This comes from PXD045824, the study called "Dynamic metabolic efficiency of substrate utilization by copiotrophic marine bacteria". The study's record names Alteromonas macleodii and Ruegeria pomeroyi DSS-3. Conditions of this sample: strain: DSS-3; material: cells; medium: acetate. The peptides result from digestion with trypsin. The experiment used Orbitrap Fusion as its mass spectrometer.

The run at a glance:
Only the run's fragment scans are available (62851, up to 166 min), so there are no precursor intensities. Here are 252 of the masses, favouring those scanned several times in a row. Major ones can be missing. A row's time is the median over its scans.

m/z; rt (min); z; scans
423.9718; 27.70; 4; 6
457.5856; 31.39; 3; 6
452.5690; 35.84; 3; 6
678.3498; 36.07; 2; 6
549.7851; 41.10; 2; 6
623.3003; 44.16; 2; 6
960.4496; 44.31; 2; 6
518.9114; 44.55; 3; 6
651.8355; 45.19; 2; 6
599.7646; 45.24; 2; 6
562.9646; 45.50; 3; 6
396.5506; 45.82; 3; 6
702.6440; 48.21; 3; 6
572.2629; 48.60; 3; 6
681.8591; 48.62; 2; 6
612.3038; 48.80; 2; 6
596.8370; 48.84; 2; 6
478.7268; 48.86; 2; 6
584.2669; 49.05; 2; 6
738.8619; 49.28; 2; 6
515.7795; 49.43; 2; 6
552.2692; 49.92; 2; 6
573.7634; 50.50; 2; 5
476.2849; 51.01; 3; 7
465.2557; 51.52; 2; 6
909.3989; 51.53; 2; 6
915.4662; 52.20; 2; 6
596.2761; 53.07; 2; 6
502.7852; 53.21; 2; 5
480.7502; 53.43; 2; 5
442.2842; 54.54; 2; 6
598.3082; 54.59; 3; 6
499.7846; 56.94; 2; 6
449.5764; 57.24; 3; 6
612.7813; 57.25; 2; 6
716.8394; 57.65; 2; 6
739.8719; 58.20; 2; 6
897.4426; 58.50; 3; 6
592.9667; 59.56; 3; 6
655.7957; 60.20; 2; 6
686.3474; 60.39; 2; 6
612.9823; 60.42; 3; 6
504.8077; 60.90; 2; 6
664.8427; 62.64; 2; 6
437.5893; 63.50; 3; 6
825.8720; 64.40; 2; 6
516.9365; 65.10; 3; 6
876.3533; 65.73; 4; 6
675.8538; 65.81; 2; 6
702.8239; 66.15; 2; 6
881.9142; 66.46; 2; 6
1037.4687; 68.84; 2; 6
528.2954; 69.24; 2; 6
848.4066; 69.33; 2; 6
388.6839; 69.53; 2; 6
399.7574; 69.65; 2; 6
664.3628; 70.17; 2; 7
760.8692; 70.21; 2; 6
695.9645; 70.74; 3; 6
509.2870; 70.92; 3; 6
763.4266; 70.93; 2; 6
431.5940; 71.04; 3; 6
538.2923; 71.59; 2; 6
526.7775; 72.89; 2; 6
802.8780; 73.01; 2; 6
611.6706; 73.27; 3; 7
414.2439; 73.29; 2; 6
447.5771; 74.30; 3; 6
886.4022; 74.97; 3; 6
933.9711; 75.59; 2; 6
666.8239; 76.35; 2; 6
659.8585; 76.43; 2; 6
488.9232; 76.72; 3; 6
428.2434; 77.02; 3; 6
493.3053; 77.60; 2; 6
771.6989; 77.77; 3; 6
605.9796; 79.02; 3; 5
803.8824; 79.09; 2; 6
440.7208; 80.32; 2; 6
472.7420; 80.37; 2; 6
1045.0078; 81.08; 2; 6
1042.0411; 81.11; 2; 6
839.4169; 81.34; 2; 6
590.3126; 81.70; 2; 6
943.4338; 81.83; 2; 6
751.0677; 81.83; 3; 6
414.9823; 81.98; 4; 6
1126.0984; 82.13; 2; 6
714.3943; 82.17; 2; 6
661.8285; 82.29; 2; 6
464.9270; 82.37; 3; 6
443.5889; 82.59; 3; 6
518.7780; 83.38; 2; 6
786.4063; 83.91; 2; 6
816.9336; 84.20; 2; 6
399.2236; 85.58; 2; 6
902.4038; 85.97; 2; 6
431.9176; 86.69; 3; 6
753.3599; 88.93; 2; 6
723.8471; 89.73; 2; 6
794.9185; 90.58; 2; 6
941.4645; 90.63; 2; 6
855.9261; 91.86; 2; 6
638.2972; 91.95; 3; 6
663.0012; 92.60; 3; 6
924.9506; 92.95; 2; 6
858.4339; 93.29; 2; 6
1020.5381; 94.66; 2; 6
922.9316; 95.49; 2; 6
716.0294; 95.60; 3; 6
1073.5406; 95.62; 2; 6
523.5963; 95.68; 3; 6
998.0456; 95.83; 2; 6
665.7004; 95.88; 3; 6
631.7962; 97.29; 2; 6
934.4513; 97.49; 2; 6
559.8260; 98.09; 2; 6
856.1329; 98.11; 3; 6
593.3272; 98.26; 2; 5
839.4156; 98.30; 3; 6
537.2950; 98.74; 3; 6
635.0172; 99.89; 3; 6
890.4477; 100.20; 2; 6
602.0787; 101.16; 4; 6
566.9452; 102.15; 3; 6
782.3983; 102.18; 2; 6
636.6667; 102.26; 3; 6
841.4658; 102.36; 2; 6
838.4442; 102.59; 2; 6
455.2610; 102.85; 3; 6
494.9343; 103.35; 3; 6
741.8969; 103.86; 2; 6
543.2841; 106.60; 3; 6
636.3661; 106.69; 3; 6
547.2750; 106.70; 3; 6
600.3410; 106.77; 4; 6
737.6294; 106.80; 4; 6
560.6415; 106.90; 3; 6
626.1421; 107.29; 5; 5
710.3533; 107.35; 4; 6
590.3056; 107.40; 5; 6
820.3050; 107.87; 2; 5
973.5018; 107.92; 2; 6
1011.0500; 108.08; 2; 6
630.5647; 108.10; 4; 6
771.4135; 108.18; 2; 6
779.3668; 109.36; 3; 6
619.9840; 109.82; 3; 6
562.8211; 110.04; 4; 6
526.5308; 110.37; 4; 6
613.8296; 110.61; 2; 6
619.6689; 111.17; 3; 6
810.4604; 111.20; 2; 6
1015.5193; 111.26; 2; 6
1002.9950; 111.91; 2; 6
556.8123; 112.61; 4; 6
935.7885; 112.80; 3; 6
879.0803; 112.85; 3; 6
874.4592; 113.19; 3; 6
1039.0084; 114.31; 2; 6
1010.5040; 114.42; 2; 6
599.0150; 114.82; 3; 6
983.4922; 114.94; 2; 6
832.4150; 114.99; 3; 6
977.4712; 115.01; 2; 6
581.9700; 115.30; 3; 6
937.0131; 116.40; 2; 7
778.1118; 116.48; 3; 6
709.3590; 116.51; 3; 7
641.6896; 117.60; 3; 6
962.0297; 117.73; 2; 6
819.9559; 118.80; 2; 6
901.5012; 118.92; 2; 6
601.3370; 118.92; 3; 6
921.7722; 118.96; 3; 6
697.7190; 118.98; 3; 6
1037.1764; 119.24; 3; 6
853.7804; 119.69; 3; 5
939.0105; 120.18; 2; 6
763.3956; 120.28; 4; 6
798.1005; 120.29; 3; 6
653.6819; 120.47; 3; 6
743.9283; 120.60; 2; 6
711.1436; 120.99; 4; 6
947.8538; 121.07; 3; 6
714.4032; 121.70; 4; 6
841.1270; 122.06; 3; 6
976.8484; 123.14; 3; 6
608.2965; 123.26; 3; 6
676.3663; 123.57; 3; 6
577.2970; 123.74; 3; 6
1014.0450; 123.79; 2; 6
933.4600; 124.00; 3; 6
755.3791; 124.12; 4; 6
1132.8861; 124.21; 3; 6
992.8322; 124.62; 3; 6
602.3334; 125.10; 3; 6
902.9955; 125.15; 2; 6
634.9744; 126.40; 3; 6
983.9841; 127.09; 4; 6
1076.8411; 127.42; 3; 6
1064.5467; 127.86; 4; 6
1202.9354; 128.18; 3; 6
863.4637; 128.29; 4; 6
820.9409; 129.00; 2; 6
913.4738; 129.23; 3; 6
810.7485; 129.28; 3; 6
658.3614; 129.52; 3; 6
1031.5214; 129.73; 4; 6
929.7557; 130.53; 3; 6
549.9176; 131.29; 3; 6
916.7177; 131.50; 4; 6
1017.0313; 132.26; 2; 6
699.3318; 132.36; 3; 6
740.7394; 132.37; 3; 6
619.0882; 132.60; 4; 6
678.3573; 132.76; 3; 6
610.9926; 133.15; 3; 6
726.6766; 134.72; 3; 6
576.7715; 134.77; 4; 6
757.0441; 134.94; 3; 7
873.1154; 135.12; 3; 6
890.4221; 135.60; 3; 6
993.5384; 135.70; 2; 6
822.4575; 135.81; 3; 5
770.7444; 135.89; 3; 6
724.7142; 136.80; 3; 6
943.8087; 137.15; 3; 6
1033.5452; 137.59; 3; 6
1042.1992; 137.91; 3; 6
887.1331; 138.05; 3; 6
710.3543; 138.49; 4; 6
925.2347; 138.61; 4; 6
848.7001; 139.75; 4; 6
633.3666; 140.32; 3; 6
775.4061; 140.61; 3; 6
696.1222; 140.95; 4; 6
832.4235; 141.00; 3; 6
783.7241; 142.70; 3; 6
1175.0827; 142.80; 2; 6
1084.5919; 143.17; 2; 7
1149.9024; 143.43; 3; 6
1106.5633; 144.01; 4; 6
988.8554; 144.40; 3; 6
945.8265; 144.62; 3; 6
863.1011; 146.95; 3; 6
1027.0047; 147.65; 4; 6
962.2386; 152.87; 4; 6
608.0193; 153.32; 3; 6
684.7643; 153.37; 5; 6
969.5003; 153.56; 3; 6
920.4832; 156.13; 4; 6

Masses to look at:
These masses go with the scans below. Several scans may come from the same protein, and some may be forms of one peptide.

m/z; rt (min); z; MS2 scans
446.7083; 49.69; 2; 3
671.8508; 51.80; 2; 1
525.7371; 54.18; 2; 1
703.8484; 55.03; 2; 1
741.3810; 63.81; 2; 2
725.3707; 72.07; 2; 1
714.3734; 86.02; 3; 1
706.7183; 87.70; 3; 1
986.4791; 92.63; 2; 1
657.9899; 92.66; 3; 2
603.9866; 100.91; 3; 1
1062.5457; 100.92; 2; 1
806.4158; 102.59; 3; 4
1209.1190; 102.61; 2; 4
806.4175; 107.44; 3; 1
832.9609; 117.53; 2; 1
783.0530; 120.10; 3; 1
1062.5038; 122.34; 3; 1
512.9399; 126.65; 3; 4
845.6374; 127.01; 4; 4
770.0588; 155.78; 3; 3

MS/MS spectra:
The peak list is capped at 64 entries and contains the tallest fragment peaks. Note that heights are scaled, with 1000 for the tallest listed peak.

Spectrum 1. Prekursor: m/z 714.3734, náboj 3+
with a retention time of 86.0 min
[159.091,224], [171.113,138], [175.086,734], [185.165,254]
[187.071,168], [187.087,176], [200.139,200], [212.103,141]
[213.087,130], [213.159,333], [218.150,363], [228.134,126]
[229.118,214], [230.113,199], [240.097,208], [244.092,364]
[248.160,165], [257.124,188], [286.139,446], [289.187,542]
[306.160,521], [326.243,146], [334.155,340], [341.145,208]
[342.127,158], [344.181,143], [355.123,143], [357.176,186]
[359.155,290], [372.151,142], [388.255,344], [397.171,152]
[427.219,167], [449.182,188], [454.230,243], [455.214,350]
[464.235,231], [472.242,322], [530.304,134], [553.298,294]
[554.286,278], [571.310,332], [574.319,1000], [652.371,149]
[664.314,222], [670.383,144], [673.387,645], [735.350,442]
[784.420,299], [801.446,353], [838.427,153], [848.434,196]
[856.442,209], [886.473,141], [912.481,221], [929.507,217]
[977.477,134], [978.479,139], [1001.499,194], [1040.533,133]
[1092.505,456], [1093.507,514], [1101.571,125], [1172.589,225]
Call: QTEIVVEGIDQQQVGEVAAK
Confidence: very high, 99%
Also possible: none
From: Large ribosomal subunit protein uL6 (rplF, Q5LW43)
Peaks accounted for: [(574.319, "y(6)"), (673.387, "y(7)"), (289.187, "y(3)"), (286.139, "VEG internal"), (244.092, "DQ internal"), (218.150, "y(2)"), (801.446, "y(8)"), (455.214, "b(4)-NH3"), (388.255, "y(4)"), (213.159, "IV internal"), (571.310, "b(5)"), (472.242, "b(4)"), (784.420, "y(8)-NH3"), (553.298, "b(5)-H2O"), (359.155, "b(3)"), (554.286, "b(5)-NH3"), (185.165, "IV-CO internal"), (454.230, "b(4)-H2O"), (1172.589, "y(11)"), (912.481, "y(9)-NH3"), (929.507, "y(9)"), (229.118, "VE internal"), (856.442, "b(8)"), (341.145, "b(3)-H2O"), (200.139, "y(2)-H2O"), (230.113, "b(2)"), (257.124, "QQ internal"), (357.176, "IDQ internal"), (187.071, "EG internal"), (342.127, "b(3)-NH3"), (838.427, "b(8)-H2O"), (652.371, "b(6)-H2O"), (344.181, "TEI internal"), (372.151, "DQQ internal"), (212.103, "b(2)-H2O"), (171.113, "GI internal"), (1040.533, "y(10)-NH3"), (213.087, "b(2)-NH3"), (228.134, "QV internal")]
Another precursor seems to contribute: FWDEIAAESETK, 2+, precursor 713.33. Ions: y(2) 248.160, b(2) 334.155, b(3) 449.182, y(4) 464.235, y(6) 664.314, y(7) 735.350, y(8) 848.434, y(9) 977.477, y(10) 1092.505

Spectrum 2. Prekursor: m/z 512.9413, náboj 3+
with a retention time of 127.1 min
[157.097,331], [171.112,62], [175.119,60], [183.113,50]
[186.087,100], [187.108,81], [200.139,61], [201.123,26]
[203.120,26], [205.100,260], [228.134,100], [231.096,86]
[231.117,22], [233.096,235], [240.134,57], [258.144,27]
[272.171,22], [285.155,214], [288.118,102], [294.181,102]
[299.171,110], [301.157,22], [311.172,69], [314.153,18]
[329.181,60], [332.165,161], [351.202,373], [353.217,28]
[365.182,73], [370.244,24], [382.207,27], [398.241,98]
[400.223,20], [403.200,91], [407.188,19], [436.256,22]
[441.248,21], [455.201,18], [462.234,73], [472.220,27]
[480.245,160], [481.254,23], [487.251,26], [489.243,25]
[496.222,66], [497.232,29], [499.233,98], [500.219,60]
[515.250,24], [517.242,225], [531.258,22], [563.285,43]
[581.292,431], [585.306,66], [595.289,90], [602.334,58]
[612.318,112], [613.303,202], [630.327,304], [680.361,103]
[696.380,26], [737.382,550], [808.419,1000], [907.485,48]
Call: TMVANLVAGVTEGFK
Confidence: very high, 99%
Also possible: none
From: Large ribosomal subunit protein uL6 (rplF, Q5LW43)
Peaks accounted for: [(808.419, "y(8)"), (737.382, "y(7)"), (581.292, "y(5)"), (351.202, "y(3)"), (157.097, "GV internal"), (630.327, "b(6)"), (205.100, "a(2)"), (233.096, "b(2)"), (517.242, "b(5)"), (285.155, "VAN internal"), (613.303, "b(6)-NH3"), (332.165, "b(3)"), (480.245, "y(4)"), (612.318, "b(6)-H2O"), (299.171, "ANL internal"), (680.361, "y(6)"), (294.181, "y(2)"), (288.118, "TEG internal"), (186.087, "AN internal"), (228.134, "NL internal"), (398.241, "VANL internal"), (499.233, "b(5)-H2O"), (403.200, "b(4)"), (231.096, "TE internal"), (462.234, "y(4)-H2O"), (171.112, "VA internal"), (200.139, "NL-CO internal"), (329.181, "AGVT internal"), (500.219, "b(5)-NH3"), (602.334, "a(6)"), (240.134, "GVT-H2O internal"), (183.113, "VT-H2O internal"), (907.485, "y(9)"), (563.285, "y(5)-H2O"), (258.144, "GVT internal"), (201.123, "VT internal"), (203.120, "MV-CO internal"), (231.117, "MV internal"), (314.153, "b(3)-H2O")]

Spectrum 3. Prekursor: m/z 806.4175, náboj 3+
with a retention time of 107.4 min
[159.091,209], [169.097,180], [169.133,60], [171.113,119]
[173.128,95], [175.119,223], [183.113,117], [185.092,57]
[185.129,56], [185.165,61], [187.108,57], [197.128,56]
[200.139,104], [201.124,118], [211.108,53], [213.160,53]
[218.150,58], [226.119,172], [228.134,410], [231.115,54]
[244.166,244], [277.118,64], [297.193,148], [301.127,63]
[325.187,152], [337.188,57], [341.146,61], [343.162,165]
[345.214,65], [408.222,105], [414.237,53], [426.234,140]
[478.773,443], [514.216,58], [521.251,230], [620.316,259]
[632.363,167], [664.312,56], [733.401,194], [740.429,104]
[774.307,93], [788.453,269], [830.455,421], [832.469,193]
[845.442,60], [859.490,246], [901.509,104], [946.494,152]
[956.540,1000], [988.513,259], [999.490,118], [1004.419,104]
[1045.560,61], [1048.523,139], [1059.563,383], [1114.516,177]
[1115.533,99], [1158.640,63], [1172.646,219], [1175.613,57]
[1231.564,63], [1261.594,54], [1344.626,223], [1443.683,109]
Call: LNLGYSHDVDFTVPAGVTVSTPK
Confidence: high, 90%
Also possible: none
From: Large ribosomal subunit protein uL6 (rplF, Q5LW43)
Peaks accounted for: [(956.540, "y(10)"), (478.773, "y(10)^2+"), (228.134, "b(2)"), (788.453, "y(8)"), (859.490, "y(9)"), (244.166, "y(2)"), (1344.626, "b(12)-H2O"), (1114.516, "b(10)"), (226.119, "PAG internal"), (632.363, "y(6)"), (325.187, "VPAG internal"), (426.234, "PAGVT internal"), (999.490, "b(9)"), (1443.683, "b(13)-H2O"), (200.139, "a(2)"), (345.214, "y(3)"), (1261.594, "b(11)"), (414.237, "y(4)-H2O"), (211.108, "b(2)-NH3")]

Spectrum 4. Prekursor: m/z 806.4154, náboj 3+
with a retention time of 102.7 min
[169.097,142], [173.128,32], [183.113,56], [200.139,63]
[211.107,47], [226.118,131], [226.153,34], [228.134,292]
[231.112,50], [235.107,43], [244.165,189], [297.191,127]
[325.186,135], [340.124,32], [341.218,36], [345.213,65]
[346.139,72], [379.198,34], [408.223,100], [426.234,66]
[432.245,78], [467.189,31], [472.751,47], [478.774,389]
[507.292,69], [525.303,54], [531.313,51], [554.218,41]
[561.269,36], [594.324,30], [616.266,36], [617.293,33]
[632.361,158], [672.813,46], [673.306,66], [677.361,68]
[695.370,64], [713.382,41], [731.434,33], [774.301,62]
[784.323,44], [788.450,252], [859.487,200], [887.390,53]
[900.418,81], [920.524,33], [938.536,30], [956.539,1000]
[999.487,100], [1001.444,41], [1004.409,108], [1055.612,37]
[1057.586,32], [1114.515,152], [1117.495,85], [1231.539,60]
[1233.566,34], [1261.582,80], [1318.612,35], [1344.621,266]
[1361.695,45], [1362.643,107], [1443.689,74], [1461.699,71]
Same precursor as scan 3, but 5 min earlier. Shared peaks include scan 3's b(11), y(2), y(3), y(6), y(8), y(9), y(10) and y(10)^2+.
Call: LNLGYSHDVDFTVPAGVTVSTPK
Confidence: very high, 99%
Also possible: none
From: Large ribosomal subunit protein uL6 (rplF, Q5LW43)
Peaks accounted for: [(956.539, "y(10)"), (478.774, "y(10)^2+"), (228.134, "b(2)"), (1344.621, "b(12)-H2O"), (788.450, "y(8)"), (859.487, "y(9)"), (244.165, "y(2)"), (632.361, "y(6)"), (1114.515, "b(10)"), (169.097, "PA internal"), (325.186, "VPAG internal"), (226.118, "PAG internal"), (1362.643, "b(12)"), (999.487, "b(9)"), (900.418, "b(8)"), (1261.582, "b(11)"), (432.245, "y(4)"), (1443.689, "b(13)-H2O"), (1461.699, "b(13)"), (426.234, "PAGVT internal"), (673.306, "b(12)-NH3^2+"), (345.213, "y(3)"), (200.139, "a(2)"), (525.303, "PAGVTV internal"), (531.313, "y(5)"), (211.107, "b(2)-NH3"), (672.813, "b(12)-H2O^2+"), (1055.612, "y(11)"), (341.218, "b(3)"), (226.153, "y(2)-H2O"), (731.434, "y(7)"), (340.124, "SHD internal"), (467.189, "HDVD internal"), (938.536, "y(10)-H2O")]

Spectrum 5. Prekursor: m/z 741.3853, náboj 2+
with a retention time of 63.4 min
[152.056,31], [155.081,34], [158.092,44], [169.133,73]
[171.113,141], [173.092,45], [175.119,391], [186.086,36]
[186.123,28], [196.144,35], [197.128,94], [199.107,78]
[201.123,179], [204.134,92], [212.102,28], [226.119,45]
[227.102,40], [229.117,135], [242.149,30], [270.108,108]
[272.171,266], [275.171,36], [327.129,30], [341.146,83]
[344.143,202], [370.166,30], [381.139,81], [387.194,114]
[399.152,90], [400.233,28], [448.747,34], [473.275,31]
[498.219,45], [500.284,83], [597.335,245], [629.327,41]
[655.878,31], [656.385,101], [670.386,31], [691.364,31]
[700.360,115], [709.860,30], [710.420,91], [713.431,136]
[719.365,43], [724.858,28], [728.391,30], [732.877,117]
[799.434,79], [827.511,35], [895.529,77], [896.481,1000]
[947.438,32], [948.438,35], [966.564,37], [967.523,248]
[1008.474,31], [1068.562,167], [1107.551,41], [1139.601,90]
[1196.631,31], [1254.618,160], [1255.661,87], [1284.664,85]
Call: TPSDDAGKLPLPDR
Confidence: very high, 99%
Also possible: none
From: GIY-YIG domain-containing protein (SPO2736, Q5LPW2)
Peaks accounted for: [(175.119, "y(1)"), (597.335, "y(5)"), (171.113, "a(2)"), (732.877, "parent-NH3^2+"), (387.194, "y(3)"), (710.420, "y(6)"), (500.284, "y(4)"), (199.107, "b(2)"), (895.529, "y(8)"), (158.092, "y(1)-NH3"), (966.564, "y(9)"), (1196.631, "y(11)"), (370.166, "y(3)-NH3")]
Another precursor seems to contribute: VEDATAPVAEVEPR, 2+, precursor 741.87. Ions: b(2) 229.117, y(2) 272.171, b(3) 344.143, y(5) 629.327, y(6) 700.360, y(7) 799.434, y(8) 896.481, y(9) 967.523, y(10) 1068.562, y(11) 1139.601

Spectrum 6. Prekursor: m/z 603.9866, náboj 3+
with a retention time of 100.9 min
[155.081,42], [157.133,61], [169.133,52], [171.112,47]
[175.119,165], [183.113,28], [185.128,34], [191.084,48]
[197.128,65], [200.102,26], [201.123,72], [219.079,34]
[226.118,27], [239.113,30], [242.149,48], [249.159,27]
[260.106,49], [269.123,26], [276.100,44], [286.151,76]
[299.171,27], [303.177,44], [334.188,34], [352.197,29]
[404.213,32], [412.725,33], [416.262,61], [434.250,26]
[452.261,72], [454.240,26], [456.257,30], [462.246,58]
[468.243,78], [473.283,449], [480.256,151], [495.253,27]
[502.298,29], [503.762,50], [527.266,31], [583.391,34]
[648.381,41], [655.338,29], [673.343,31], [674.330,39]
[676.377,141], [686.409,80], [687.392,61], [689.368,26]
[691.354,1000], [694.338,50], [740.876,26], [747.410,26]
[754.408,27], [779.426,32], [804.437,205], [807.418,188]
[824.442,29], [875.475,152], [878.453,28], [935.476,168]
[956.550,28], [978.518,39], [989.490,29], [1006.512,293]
Call: GALTHPVMQAISMGLQR
Confidence: very high, 99%
Also possible: none
From: Hydrolase, alpha/beta fold family (SPO3157, Q5LNP6)
Peaks accounted for: [(691.354, "y(6)"), (473.283, "y(4)"), (1006.512, "b(10)"), (804.437, "y(7)"), (807.418, "b(8)"), (935.476, "b(9)"), (175.119, "y(1)"), (875.475, "y(8)"), (480.256, "b(5)"), (676.377, "b(7)"), (468.243, "b(9)^2+"), (286.151, "y(2)-NH3"), (201.123, "IS internal"), (452.261, "a(5)"), (197.128, "PV internal"), (416.262, "y(3)"), (157.133, "AL-CO internal"), (462.246, "b(5)-H2O"), (169.133, "PV-CO internal"), (503.762, "b(10)^2+"), (260.106, "MQ internal"), (242.149, "b(3)"), (191.084, "SM-CO internal"), (171.112, "GL internal"), (303.177, "y(2)"), (276.100, "SMG internal"), (648.381, "a(7)"), (978.518, "a(10)"), (674.330, "y(6)-NH3"), (334.188, "HPV internal"), (219.079, "SM internal"), (185.128, "AL internal"), (779.426, "a(8)"), (404.213, "b(8)^2+"), (527.266, "PVMQA internal"), (673.343, "y(6)-H2O"), (239.113, "TH internal"), (456.257, "y(4)-NH3"), (352.197, "LTH internal"), (989.490, "b(10)-NH3"), (183.113, "IS-H2O internal"), (299.171, "GLQ internal"), (200.102, "QA internal")]

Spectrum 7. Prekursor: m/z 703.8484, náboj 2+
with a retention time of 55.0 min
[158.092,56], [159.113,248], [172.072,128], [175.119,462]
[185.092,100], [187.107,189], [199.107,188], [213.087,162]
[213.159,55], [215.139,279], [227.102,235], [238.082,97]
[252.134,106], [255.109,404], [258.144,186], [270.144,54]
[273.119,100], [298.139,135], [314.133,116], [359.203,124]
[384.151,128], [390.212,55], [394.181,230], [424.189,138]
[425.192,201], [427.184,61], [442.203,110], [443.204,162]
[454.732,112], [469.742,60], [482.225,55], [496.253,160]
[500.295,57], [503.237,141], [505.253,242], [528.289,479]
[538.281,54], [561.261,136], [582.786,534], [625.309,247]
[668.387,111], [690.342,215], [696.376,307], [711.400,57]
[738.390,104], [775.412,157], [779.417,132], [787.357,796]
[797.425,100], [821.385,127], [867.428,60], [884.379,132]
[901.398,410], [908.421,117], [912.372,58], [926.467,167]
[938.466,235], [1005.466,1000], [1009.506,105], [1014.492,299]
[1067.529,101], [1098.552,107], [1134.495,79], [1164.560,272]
Call: ELPEAEIHESPR
Confidence: very high, 99%
Also possible: none
From: GIY-YIG domain-containing protein (SPO2736, Q5LPW2)
Peaks accounted for: [(582.786, "y(10)^2+"), (175.119, "y(1)"), (215.139, "a(2)"), (1164.560, "y(10)"), (625.309, "y(5)"), (938.466, "y(8)"), (298.139, "PEA internal"), (359.203, "y(3)"), (314.133, "ESP internal"), (738.390, "y(6)"), (1067.529, "y(9)"), (427.184, "PEAE internal"), (867.428, "y(7)"), (469.742, "y(8)^2+"), (158.092, "y(1)-NH3")]

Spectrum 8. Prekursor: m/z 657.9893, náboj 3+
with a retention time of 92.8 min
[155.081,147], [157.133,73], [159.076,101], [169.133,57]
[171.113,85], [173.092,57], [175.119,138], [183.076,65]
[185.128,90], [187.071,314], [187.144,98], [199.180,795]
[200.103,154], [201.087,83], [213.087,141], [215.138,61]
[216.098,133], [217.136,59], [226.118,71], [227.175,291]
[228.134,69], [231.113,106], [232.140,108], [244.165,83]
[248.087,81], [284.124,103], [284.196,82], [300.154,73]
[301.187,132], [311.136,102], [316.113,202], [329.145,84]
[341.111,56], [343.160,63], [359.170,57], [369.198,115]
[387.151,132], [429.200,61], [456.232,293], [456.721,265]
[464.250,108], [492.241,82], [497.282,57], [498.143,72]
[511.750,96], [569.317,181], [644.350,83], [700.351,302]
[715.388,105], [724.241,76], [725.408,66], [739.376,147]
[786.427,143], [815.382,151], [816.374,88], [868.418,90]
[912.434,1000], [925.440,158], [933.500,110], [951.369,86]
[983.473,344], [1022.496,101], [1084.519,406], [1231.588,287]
Call: ILGEEAQFTAPDMLSHGR
Confidence: very high, 99%
Also possible: none
From: Hydrolase, alpha/beta fold family (SPO3157, Q5LNP6)
Peaks accounted for: [(912.434, "y(8)"), (199.180, "a(2)"), (1084.519, "y(10)"), (983.473, "y(9)"), (187.071, "GE internal"), (700.351, "y(6)"), (456.232, "y(4)"), (227.175, "b(2)"), (1231.588, "y(11)"), (456.721, "y(8)^2+"), (316.113, "GEE internal"), (569.317, "y(5)"), (200.103, "AQ internal"), (815.382, "y(7)"), (155.081, "TA-H2O internal"), (213.087, "PD internal"), (175.119, "y(1)"), (387.151, "GEEA internal"), (369.198, "y(3)"), (232.140, "y(2)"), (284.124, "APD internal"), (311.136, "EAQ-H2O internal"), (159.076, "GE-CO internal"), (171.113, "LG internal"), (329.145, "EAQ internal"), (201.087, "EA internal"), (284.196, "b(3)"), (492.241, "y(9)^2+"), (300.154, "LGE internal"), (183.076, "EA-H2O internal"), (429.200, "LGEE internal"), (173.092, "TA internal")]

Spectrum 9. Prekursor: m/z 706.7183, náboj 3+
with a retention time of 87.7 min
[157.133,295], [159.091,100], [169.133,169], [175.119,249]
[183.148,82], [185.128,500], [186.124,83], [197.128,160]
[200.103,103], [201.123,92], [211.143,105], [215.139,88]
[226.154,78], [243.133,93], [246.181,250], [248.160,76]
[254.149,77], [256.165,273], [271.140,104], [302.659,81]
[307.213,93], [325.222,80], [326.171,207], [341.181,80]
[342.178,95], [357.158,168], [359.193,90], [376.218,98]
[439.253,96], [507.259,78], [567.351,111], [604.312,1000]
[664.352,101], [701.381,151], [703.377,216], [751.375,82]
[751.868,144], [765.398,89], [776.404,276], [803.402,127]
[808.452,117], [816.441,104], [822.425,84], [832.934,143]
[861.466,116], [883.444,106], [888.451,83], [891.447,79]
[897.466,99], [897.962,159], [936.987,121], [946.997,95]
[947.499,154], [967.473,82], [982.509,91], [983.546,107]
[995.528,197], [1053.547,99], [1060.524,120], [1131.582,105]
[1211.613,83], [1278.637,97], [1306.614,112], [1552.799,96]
Call: KPVELPSGVSAAVSGQTIEVK, carrying a sodium ion in place of a proton (+21.982 Da) at an undetermined site
Confidence: high, 90%
Also possible: none
From: Large ribosomal subunit protein uL6 (rplF, Q5LW43)
Peaks accounted for: [(776.404, "y(16)^2+"), (246.181, "y(2)"), (326.171, "PVE internal"), (995.528, "y(20)^2+"), (897.962, "y(18)^2+ 13C"), (947.499, "y(19)^2+ 13C"), (832.934, "y(17)^2+"), (936.987, "b(19)^2+"), (808.452, "b(8)"), (861.466, "b(18)^2+"), (567.351, "b(5)"), (883.444, "y(8)"), (1053.547, "y(10)"), (897.466, "y(18)^2+"), (376.218, "b(7)^2+"), (439.253, "PVEL internal"), (946.997, "y(19)^2+"), (307.213, "b(3)-H2O"), (982.509, "y(9)"), (888.451, "y(18)-H2O^2+"), (1211.613, "y(12)"), (325.222, "b(3)"), (341.181, "PSGV internal"), (226.154, "b(2)")]

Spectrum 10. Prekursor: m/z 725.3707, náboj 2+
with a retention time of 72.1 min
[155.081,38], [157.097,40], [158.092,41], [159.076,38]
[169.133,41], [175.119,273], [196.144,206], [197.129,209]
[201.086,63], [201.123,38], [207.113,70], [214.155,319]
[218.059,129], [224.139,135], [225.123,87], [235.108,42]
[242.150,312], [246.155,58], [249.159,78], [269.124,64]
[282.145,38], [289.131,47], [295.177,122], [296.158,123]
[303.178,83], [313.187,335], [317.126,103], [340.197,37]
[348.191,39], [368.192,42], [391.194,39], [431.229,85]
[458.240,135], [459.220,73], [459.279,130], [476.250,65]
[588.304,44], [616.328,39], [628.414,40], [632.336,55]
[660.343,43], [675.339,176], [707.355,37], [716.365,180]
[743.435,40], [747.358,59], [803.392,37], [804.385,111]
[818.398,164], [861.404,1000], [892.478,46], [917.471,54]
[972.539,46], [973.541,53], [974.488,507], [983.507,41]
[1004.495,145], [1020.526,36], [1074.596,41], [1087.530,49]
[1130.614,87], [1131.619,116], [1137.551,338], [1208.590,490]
Call: QLAYIGESEGVGAR
Confidence: very high, 99%
Also possible: none
From: GIY-YIG domain-containing protein (SPO2736, Q5LPW2)
Peaks accounted for: [(861.404, "y(9)"), (974.488, "y(10)"), (1208.590, "y(12)"), (1137.551, "y(11)"), (313.187, "b(3)"), (214.155, "a(2)"), (242.150, "b(2)"), (175.119, "y(1)"), (716.365, "parent-H2O^2+"), (675.339, "y(7)"), (458.240, "b(4)-H2O"), (224.139, "b(2)-H2O"), (296.158, "b(3)-NH3"), (295.177, "b(3)-H2O"), (804.385, "y(8)"), (225.123, "b(2)-NH3"), (303.178, "y(3)"), (459.220, "b(4)-NH3"), (207.113, "AY-CO internal"), (476.250, "b(4)"), (246.155, "y(2)"), (588.304, "y(6)"), (235.108, "AY internal"), (158.092, "y(1)-NH3"), (157.097, "GV internal"), (348.191, "LAY internal")]
Another precursor seems to contribute: C[+57.0215]GVGTTQDVVAIAR, 2+, precursor 723.87. Ions: b(2) 218.059, b(3) 317.126, y(6) 628.414, y(7) 743.435, y(9) 972.539, y(11) 1130.614

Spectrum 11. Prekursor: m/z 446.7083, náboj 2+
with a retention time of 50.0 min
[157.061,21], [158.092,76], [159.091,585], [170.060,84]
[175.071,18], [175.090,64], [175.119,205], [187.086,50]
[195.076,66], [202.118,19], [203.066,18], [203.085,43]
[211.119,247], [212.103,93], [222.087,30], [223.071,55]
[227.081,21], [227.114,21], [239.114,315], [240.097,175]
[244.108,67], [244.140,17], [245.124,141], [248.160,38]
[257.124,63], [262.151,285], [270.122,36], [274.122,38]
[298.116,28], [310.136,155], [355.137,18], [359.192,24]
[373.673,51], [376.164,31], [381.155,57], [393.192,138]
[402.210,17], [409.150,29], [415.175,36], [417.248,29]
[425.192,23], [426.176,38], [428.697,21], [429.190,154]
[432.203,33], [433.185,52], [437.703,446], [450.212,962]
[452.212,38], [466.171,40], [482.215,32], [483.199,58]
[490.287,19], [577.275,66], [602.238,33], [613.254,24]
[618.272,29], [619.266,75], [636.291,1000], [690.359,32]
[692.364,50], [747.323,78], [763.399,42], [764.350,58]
Call: QQWGMSR
Confidence: very high, 99%
Also possible: none
From: Large ribosomal subunit protein uL6 (rplF, Q5LW43)
Peaks accounted for: [(636.291, "y(5)"), (450.212, "y(4)"), (159.091, "immonium W"), (437.703, "parent-H2O^2+"), (239.114, "b(2)-H2O"), (262.151, "y(2)"), (175.119, "y(1)"), (240.097, "b(2)-NH3"), (310.136, "y(5)-NH3^2+"), (245.124, "y(2)-NH3"), (393.192, "y(3)"), (747.323, "y(6)-NH3"), (158.092, "y(1)-NH3"), (619.266, "y(5)-NH3"), (244.108, "WG internal"), (257.124, "b(2)"), (483.199, "b(4)-NH3"), (764.350, "y(6)"), (433.185, "y(4)-NH3"), (373.673, "y(6)-H2O^2+"), (426.176, "b(3)-NH3"), (432.203, "y(4)-H2O"), (482.215, "b(4)-H2O"), (376.164, "y(3)-NH3"), (613.254, "b(5)-H2O"), (425.192, "b(3)-H2O"), (244.140, "y(2)-H2O")]

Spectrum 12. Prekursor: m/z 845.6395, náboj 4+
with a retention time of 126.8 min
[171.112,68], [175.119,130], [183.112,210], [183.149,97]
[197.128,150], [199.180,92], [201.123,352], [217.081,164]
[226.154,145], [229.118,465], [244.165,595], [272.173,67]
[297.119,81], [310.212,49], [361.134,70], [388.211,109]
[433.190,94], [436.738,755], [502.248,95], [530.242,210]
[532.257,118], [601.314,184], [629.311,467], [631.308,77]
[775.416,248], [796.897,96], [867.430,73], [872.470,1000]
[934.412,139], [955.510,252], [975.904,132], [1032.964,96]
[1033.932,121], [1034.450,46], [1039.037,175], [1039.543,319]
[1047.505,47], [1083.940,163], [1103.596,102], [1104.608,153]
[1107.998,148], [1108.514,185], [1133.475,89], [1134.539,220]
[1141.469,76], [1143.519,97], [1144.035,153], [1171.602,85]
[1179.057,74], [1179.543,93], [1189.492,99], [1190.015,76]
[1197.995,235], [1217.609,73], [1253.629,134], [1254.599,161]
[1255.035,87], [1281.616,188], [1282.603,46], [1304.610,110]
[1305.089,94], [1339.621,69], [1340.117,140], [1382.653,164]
Call: unidentified

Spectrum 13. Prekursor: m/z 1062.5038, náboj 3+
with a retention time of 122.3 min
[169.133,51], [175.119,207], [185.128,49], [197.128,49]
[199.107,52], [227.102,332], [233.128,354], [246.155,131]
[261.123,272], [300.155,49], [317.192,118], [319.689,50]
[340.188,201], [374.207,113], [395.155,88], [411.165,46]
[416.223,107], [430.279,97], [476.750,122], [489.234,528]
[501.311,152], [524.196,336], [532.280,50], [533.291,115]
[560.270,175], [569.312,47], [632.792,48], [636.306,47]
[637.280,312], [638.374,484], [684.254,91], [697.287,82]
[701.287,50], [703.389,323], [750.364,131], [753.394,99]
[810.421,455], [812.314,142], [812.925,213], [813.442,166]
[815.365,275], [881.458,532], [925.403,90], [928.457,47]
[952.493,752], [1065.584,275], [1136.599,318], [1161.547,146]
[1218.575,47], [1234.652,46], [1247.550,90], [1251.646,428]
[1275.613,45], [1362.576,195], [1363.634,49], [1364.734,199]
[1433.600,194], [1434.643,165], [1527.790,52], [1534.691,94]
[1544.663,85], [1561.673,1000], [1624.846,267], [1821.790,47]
Call: [-17.0265]-QDAPELIDSHASDAQPYLDALAAGDHALAAR
Confidence: very high, 99%
Also possible: none
From: Hydrolase, alpha/beta fold family (SPO3157, Q5LNP6)
Peaks accounted for: [(1561.673, "b(15)"), (952.493, "y(10)"), (881.458, "y(9)"), (489.234, "PYLD internal"), (638.374, "y(6)"), (810.421, "y(8)"), (1251.646, "y(13)"), (233.128, "PY-CO internal"), (524.196, "b(5)"), (227.102, "PE internal"), (1136.599, "y(12)"), (637.280, "b(6)"), (1065.584, "y(11)"), (261.123, "PY internal"), (1624.846, "y(16)"), (812.925, "y(16)^2+"), (175.119, "y(1)"), (340.188, "PEL internal"), (1364.734, "y(14)"), (1362.576, "b(13)"), (1433.600, "b(14)"), (560.270, "PYLDA internal"), (501.311, "y(5)"), (246.155, "y(2)"), (750.364, "b(7)"), (476.750, "y(10)^2+"), (317.192, "y(3)"), (533.291, "y(11)^2+"), (374.207, "PYL internal"), (753.394, "y(7)"), (430.279, "y(4)"), (1247.550, "b(12)"), (395.155, "b(4)"), (1544.663, "b(15)-NH3"), (199.107, "PE-CO internal"), (1527.790, "y(15)"), (319.689, "y(6)^2+"), (185.128, "AL internal"), (300.155, "LDA internal"), (1218.575, "y(24)^2+"), (1821.790, "b(17)")]

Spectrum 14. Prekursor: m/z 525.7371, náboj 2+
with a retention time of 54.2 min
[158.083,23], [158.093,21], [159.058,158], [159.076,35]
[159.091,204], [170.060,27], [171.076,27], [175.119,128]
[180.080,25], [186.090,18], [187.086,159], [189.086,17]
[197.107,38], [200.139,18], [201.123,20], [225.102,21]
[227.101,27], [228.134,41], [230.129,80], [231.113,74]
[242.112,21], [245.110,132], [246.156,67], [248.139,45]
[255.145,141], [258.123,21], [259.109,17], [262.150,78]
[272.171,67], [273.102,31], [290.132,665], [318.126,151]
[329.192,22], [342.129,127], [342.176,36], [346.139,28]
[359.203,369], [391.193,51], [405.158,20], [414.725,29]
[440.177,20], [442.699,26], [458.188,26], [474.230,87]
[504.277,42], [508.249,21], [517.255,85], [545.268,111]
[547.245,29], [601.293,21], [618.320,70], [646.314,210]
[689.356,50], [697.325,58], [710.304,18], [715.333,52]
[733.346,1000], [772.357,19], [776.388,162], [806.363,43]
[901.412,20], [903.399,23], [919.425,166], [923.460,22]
Call: MWSTADSPR
Confidence: very high, 99%
Also possible: none
From: Hydrolase, alpha/beta fold family (SPO3157, Q5LNP6)
Peaks accounted for: [(733.346, "y(7)"), (290.132, "a(2)"), (359.203, "y(3)"), (646.314, "y(6)"), (159.091, "immonium W"), (919.425, "y(8)"), (318.126, "b(2)"), (255.145, "y(2)-NH3"), (175.119, "y(1)"), (545.268, "y(5)"), (474.230, "y(4)"), (272.171, "y(2)"), (715.333, "y(7)-H2O"), (342.176, "y(3)-NH3"), (171.076, "ST-H2O internal"), (158.093, "y(1)-NH3"), (901.412, "y(8)-H2O"), (405.158, "b(3)"), (189.086, "ST internal")]

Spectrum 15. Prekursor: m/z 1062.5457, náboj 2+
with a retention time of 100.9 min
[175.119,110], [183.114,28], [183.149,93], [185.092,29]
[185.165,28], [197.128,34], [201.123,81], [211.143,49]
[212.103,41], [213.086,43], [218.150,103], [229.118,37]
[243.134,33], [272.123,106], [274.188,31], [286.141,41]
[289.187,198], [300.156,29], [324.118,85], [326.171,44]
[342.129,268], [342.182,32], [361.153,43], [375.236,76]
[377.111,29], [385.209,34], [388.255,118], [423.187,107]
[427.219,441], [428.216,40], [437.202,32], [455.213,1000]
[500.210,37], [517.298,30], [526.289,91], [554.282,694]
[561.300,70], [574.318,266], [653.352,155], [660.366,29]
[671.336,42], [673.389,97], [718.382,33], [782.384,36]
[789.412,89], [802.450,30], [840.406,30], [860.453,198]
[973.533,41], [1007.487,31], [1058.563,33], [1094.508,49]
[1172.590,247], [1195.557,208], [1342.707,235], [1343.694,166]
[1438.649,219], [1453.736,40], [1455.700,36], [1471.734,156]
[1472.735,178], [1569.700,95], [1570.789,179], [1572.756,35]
Against scan 1, this peptide measures about 17.02 Da lighter. The peaks in common include scan 1's y(2), y(3), y(4), y(6), y(7) and y(11). Moved by the same mass: scan 1's b(2) to 213.086, b(3) to 342.129, b(4) to 455.213, b(5) to 554.282.
Call: [-17.0265]-QTEIVVEGIDQQQVGEVAAK
Confidence: very high, 99%
Also possible: none
From: Large ribosomal subunit protein uL6 (rplF, Q5LW43)
Peaks accounted for: [(455.213, "b(4)"), (554.282, "b(5)"), (427.219, "a(4)"), (342.129, "b(3)"), (574.318, "y(6)"), (1172.590, "y(11)"), (289.187, "y(3)"), (1472.735, "y(14) 13C"), (1471.734, "y(14)"), (653.352, "b(6)"), (388.255, "y(4)"), (218.150, "y(2)"), (673.389, "y(7)"), (526.289, "a(5)"), (324.118, "b(3)-H2O"), (201.123, "y(2)-NH3"), (213.086, "b(2)"), (286.141, "VEG internal"), (1453.736, "y(14)-H2O"), (229.118, "VE internal"), (500.210, "DQQQ internal"), (385.209, "VVEG internal"), (243.134, "EI internal"), (437.202, "b(4)-H2O"), (517.298, "y(5)"), (185.092, "a(2)"), (300.156, "EGI internal")]

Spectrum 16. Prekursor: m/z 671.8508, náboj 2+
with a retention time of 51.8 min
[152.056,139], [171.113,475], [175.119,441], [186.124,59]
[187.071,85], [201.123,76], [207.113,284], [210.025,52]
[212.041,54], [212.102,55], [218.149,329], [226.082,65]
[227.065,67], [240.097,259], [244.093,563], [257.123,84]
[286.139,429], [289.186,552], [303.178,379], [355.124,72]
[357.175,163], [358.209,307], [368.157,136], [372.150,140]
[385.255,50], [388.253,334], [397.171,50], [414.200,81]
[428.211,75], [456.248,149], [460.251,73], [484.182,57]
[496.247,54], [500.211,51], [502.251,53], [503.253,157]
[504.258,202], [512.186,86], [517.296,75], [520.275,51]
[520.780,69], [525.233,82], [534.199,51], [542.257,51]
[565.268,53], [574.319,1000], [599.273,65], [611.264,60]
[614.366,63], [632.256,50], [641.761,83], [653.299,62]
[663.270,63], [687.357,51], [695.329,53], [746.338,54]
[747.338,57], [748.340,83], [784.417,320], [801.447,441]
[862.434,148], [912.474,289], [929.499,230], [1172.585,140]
Against scan 1, the neutral mass is about 798.41 Da lighter. Recurring here: scan 1's y(2), y(3), y(4), y(6), y(8), y(9) and y(11).
Call: GIDQQQVGEVAAK
Confidence: very high, 99%
Also possible: none
From: Large ribosomal subunit protein uL6 (rplF, Q5LW43)
Peaks accounted for: [(574.319, "y(6)"), (244.093, "DQ internal"), (289.186, "y(3)"), (171.113, "b(2)"), (801.447, "y(8)"), (286.139, "b(3)"), (388.253, "y(4)"), (218.149, "y(2)"), (784.417, "y(8)-NH3"), (912.474, "y(9)-NH3"), (929.499, "y(9)"), (357.175, "IDQ internal"), (456.248, "y(9)-H2O^2+"), (372.150, "DQQ internal"), (1172.585, "y(11)"), (187.071, "GE internal"), (257.123, "QQ internal"), (525.233, "b(5)-NH3"), (414.200, "b(4)"), (201.123, "y(2)-NH3"), (517.296, "y(5)"), (542.257, "b(5)"), (520.275, "y(10)-H2O^2+"), (500.211, "DQQQ internal"), (397.171, "b(4)-NH3")]

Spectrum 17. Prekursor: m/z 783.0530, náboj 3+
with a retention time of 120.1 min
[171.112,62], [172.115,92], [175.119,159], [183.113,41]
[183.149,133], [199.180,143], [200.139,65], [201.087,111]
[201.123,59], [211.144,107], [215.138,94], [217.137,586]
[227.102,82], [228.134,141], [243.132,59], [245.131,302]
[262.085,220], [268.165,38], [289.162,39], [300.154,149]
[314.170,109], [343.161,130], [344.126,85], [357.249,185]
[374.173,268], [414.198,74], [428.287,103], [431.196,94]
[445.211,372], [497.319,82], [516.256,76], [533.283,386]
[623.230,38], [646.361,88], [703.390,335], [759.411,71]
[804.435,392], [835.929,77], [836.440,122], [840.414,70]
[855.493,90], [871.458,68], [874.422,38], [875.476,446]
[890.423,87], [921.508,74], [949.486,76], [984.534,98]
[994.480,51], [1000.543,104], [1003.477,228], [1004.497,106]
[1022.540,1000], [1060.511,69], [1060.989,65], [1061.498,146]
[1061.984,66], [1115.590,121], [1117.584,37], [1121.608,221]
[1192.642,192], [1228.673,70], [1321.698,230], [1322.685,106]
Call: TC[+57.0215]LTEAPMDVIGHSFGATVALR with an M+1 precursor
Confidence: moderate, 65%
Also possible: none
From: Hydrolase, alpha/beta fold family (SPO3157, Q5LNP6), if the peptide is right
Peaks accounted for: [(262.085, "b(2)"), (175.119, "y(1)"), (1115.590, "y(11)"), (835.929, "y(16)^2+"), (921.508, "y(9)"), (1228.673, "y(12)"), (871.458, "y(17)^2+"), (994.480, "b(19)^2+")]

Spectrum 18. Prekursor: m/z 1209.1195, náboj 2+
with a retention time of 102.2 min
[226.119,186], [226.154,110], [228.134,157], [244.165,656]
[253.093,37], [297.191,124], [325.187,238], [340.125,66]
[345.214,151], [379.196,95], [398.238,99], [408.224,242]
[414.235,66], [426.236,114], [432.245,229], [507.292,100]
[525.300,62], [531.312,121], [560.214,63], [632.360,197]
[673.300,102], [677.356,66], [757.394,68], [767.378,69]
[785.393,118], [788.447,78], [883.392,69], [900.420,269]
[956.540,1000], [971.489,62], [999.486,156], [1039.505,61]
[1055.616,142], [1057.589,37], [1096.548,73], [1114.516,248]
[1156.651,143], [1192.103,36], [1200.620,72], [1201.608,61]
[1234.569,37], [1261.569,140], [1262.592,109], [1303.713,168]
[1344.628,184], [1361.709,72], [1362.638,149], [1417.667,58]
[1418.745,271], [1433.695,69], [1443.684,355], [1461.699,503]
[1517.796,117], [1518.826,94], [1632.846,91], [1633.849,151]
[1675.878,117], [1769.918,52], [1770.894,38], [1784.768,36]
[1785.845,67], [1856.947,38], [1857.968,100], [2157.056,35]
Same neutral mass as scan 4, at another charge. Shared peaks include scan 4's y(2), y(3), y(4), y(5), y(6), y(8), y(10) and y(11).
Call: LNLGYSHDVDFTVPAGVTVSTPK
Confidence: very high, 99%
Also possible: none
From: Large ribosomal subunit protein uL6 (rplF, Q5LW43)
Peaks accounted for: [(956.540, "y(10)"), (244.165, "y(2)"), (1461.699, "b(13)"), (1443.684, "b(13)-H2O"), (1418.745, "y(14)"), (900.420, "b(8)"), (1114.516, "b(10)"), (325.187, "VPAG internal"), (432.245, "y(4)"), (632.360, "y(6)"), (226.119, "PAG internal"), (1344.628, "b(12)-H2O"), (1303.713, "y(13)"), (228.134, "b(2)"), (999.486, "b(9)"), (1633.849, "y(16) 13C"), (345.214, "y(3)"), (1362.638, "b(12)"), (1156.651, "y(12)"), (1055.616, "y(11)"), (1261.569, "b(11)"), (531.312, "y(5)"), (785.393, "b(7)"), (1517.796, "y(15)"), (426.236, "PAGVT internal"), (226.154, "y(2)-H2O"), (673.300, "b(12)-NH3^2+"), (398.238, "b(4)"), (1632.846, "y(16)"), (788.447, "y(8)"), (1200.620, "parent-NH3^2+"), (767.378, "b(7)-H2O"), (883.392, "b(8)-NH3"), (1433.695, "a(13)"), (757.394, "a(7)"), (340.125, "SHD internal"), (414.235, "y(4)-H2O"), (525.300, "PAGVTV internal"), (971.489, "a(9)"), (1769.918, "y(17)"), (1856.947, "y(18)"), (253.093, "HD internal"), (2157.056, "b(21)-NH3")]

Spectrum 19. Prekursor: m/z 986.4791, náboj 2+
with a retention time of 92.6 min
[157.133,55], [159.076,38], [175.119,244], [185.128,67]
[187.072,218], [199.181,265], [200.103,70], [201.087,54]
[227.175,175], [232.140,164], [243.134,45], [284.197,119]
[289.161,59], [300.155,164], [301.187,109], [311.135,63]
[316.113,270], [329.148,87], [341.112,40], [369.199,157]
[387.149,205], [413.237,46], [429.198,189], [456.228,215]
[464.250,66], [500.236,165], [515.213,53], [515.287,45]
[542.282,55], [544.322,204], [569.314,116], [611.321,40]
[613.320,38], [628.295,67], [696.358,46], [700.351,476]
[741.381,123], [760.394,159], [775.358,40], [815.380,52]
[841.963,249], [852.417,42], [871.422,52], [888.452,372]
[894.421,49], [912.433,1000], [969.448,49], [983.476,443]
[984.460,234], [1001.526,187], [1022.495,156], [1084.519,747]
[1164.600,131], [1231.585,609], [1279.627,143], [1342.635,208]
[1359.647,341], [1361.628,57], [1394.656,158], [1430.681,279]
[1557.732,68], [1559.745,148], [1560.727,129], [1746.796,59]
Same neutral mass as scan 8, in a different charge state and at about the same time. The peaks in common include scan 8's y(4), y(5), y(6), y(7), y(8), y(9), y(10) and y(11).
Call: ILGEEAQFTAPDMLSHGR
Confidence: very high, 99%
Also possible: none
From: Hydrolase, alpha/beta fold family (SPO3157, Q5LNP6)
Peaks accounted for: [(912.433, "y(8)"), (1084.519, "y(10)"), (1231.585, "y(11)"), (700.351, "y(6)"), (983.476, "y(9)"), (888.452, "b(8)"), (1359.647, "y(12)"), (1430.681, "y(13)"), (316.113, "GEE internal"), (199.181, "a(2)"), (175.119, "y(1)"), (187.072, "GE internal"), (456.228, "y(4)"), (1342.635, "y(12)-NH3"), (387.149, "GEEA internal"), (429.198, "LGEE internal"), (227.175, "b(2)"), (232.140, "y(2)"), (300.155, "LGE internal"), (369.199, "y(3)"), (741.381, "b(7)"), (284.197, "b(3)"), (569.314, "y(5)"), (329.148, "EAQ internal"), (200.103, "AQ internal"), (311.135, "EAQ-H2O internal"), (542.282, "b(5)"), (201.087, "EA internal"), (815.380, "y(7)"), (871.422, "b(8)-NH3"), (894.421, "y(8)-H2O"), (413.237, "b(4)"), (159.076, "GE-CO internal"), (613.320, "b(6)")]

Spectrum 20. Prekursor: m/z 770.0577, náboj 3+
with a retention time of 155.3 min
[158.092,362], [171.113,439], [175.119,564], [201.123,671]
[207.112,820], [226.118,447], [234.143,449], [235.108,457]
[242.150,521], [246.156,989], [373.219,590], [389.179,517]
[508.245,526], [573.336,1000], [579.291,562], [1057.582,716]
Call: SFTATDDVTITVDGNVVSITPR
Confidence: high, 90%
Also possible: none
From: Large ribosomal subunit protein uL6 (rplF, Q5LW43)
Peaks accounted for: [(573.336, "y(5)"), (207.112, "a(2)"), (201.123, "VT internal"), (373.219, "y(3)"), (175.119, "y(1)"), (508.245, "b(5)"), (389.179, "b(4)-H2O"), (235.108, "b(2)"), (158.092, "y(1)-NH3")]

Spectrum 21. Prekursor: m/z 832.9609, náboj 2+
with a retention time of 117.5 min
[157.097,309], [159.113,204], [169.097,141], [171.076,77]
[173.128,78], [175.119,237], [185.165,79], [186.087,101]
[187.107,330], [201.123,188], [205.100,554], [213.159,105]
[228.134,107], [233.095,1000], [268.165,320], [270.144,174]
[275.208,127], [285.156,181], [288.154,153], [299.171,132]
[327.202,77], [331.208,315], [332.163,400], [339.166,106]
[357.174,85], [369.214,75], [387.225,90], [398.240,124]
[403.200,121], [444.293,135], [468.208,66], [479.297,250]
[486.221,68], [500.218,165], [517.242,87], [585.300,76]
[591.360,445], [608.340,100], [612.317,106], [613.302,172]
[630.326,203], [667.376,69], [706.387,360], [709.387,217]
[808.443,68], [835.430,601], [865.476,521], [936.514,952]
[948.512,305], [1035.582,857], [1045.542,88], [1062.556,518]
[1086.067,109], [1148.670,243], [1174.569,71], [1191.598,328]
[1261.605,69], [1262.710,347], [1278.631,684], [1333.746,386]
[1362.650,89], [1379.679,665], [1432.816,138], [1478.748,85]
Against scan 2, the neutral mass is about 128.11 Da heavier. Recurring here: that scan's b(2), b(3), b(4), b(5) and b(6). Moved by the same mass: scan 2's y(3) to 479.297 (y(4) here), y(4) to 608.340 (y(5) here), y(5) to 709.387 (y(6) here), y(7) to 865.476 (y(8) here), y(8) to 936.514 (y(9) here).
Call: TMVANLVAGVTEGFKK
Confidence: high, 90%
Also possible: none
From: Large ribosomal subunit protein uL6 (rplF, Q5LW43)
Peaks accounted for: [(233.095, "b(2)"), (936.514, "y(9)"), (1035.582, "y(10)"), (205.100, "a(2)"), (865.476, "y(8)"), (332.163, "b(3)"), (1333.746, "y(13)"), (1262.710, "y(12)"), (157.097, "GV internal"), (479.297, "y(4)"), (1148.670, "y(11)"), (709.387, "y(6)"), (630.326, "b(6)"), (201.123, "VT internal"), (285.156, "VAN internal"), (613.302, "b(6)-NH3"), (500.218, "b(5)-NH3"), (1432.816, "y(14)"), (299.171, "ANL internal"), (275.208, "y(2)"), (398.240, "VANL internal"), (403.200, "b(4)"), (228.134, "NL internal"), (612.317, "b(6)-H2O"), (213.159, "LV internal"), (186.087, "AN internal"), (608.340, "y(5)"), (517.242, "b(5)"), (185.165, "LV-CO internal"), (173.128, "VT-CO internal"), (327.202, "NLV internal"), (667.376, "y(13)^2+")]
Another precursor seems to contribute: VSVTSENLEDFLGVR, 2+, precursor 832.93. Ions: y(1) 175.119, b(2) 187.107, y(3) 331.208, b(4) 387.225, y(4) 444.293, y(5) 591.360, y(6) 706.387, y(7) 835.430, y(8) 948.512, y(9) 1062.556, y(10) 1191.598, y(11) 1278.631, y(12) 1379.679, y(13) 1478.748

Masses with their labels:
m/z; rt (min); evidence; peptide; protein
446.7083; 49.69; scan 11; QQWGMSR; rplF
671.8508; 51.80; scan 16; GIDQQQVGEVAAK; rplF
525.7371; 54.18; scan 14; MWSTADSPR; Hydrolase, alpha/beta fold family (Q5LNP6)
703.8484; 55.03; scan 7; ELPEAEIHESPR; GIY-YIG domain-containing protein (Q5LPW2)
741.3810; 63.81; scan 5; TPSDDAGKLPLPDR; GIY-YIG domain-containing protein (Q5LPW2)
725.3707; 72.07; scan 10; QLAYIGESEGVGAR; GIY-YIG domain-containing protein (Q5LPW2)
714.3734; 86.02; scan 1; QTEIVVEGIDQQQVGEVAAK; rplF
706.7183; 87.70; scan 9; KPVELPSGVSAAVSGQTIEVK plus a sodium ion in place of a proton (+21.982 Da), site not determined; rplF
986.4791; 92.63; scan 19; ILGEEAQFTAPDMLSHGR; Hydrolase, alpha/beta fold family (Q5LNP6)
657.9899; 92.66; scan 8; ILGEEAQFTAPDMLSHGR; Hydrolase, alpha/beta fold family (Q5LNP6)
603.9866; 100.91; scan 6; GALTHPVMQAISMGLQR; Hydrolase, alpha/beta fold family (Q5LNP6)
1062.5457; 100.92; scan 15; [-17.0265]-QTEIVVEGIDQQQVGEVAAK; rplF
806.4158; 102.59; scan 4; LNLGYSHDVDFTVPAGVTVSTPK; rplF
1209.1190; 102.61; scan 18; LNLGYSHDVDFTVPAGVTVSTPK; rplF
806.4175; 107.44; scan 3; LNLGYSHDVDFTVPAGVTVSTPK; rplF
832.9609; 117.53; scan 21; TMVANLVAGVTEGFKK; rplF
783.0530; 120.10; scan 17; TC[+57.0215]LTEAPMDVIGHSFGATVALR with an M+1 precursor (uncertain); Hydrolase, alpha/beta fold family (Q5LNP6), if the peptide is right
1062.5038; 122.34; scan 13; [-17.0265]-QDAPELIDSHASDAQPYLDALAAGDHALAAR; Hydrolase, alpha/beta fold family (Q5LNP6)
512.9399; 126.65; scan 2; TMVANLVAGVTEGFK; rplF
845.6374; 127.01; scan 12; no label; -
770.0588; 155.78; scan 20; SFTATDDVTITVDGNVVSITPR; rplF

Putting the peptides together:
- Scans 1, 2, 3, 4, 9, 11, 15, 16, 18, 20 and 21: 8 peptides of Large ribosomal subunit protein uL6 (rplF, Q5LW43). These scans cover residues 7-27, 34-55, 63-85 and 105-147 of its 177 residues.
- Scans 5, 7 and 10: 3 peptides of GIY-YIG domain-containing protein (SPO2736, Q5LPW2). These scans cover residues 67-80, 139-152 and 189-200 of its 312 residues.
- Scans 6, 8, 13, 14 and 19: 4 peptides of Hydrolase, alpha/beta fold family (SPO3157, Q5LNP6). These scans cover residues 42-59, 125-155, 160-168 and 219-235 of its 272 residues. Scan 17 may belong here too.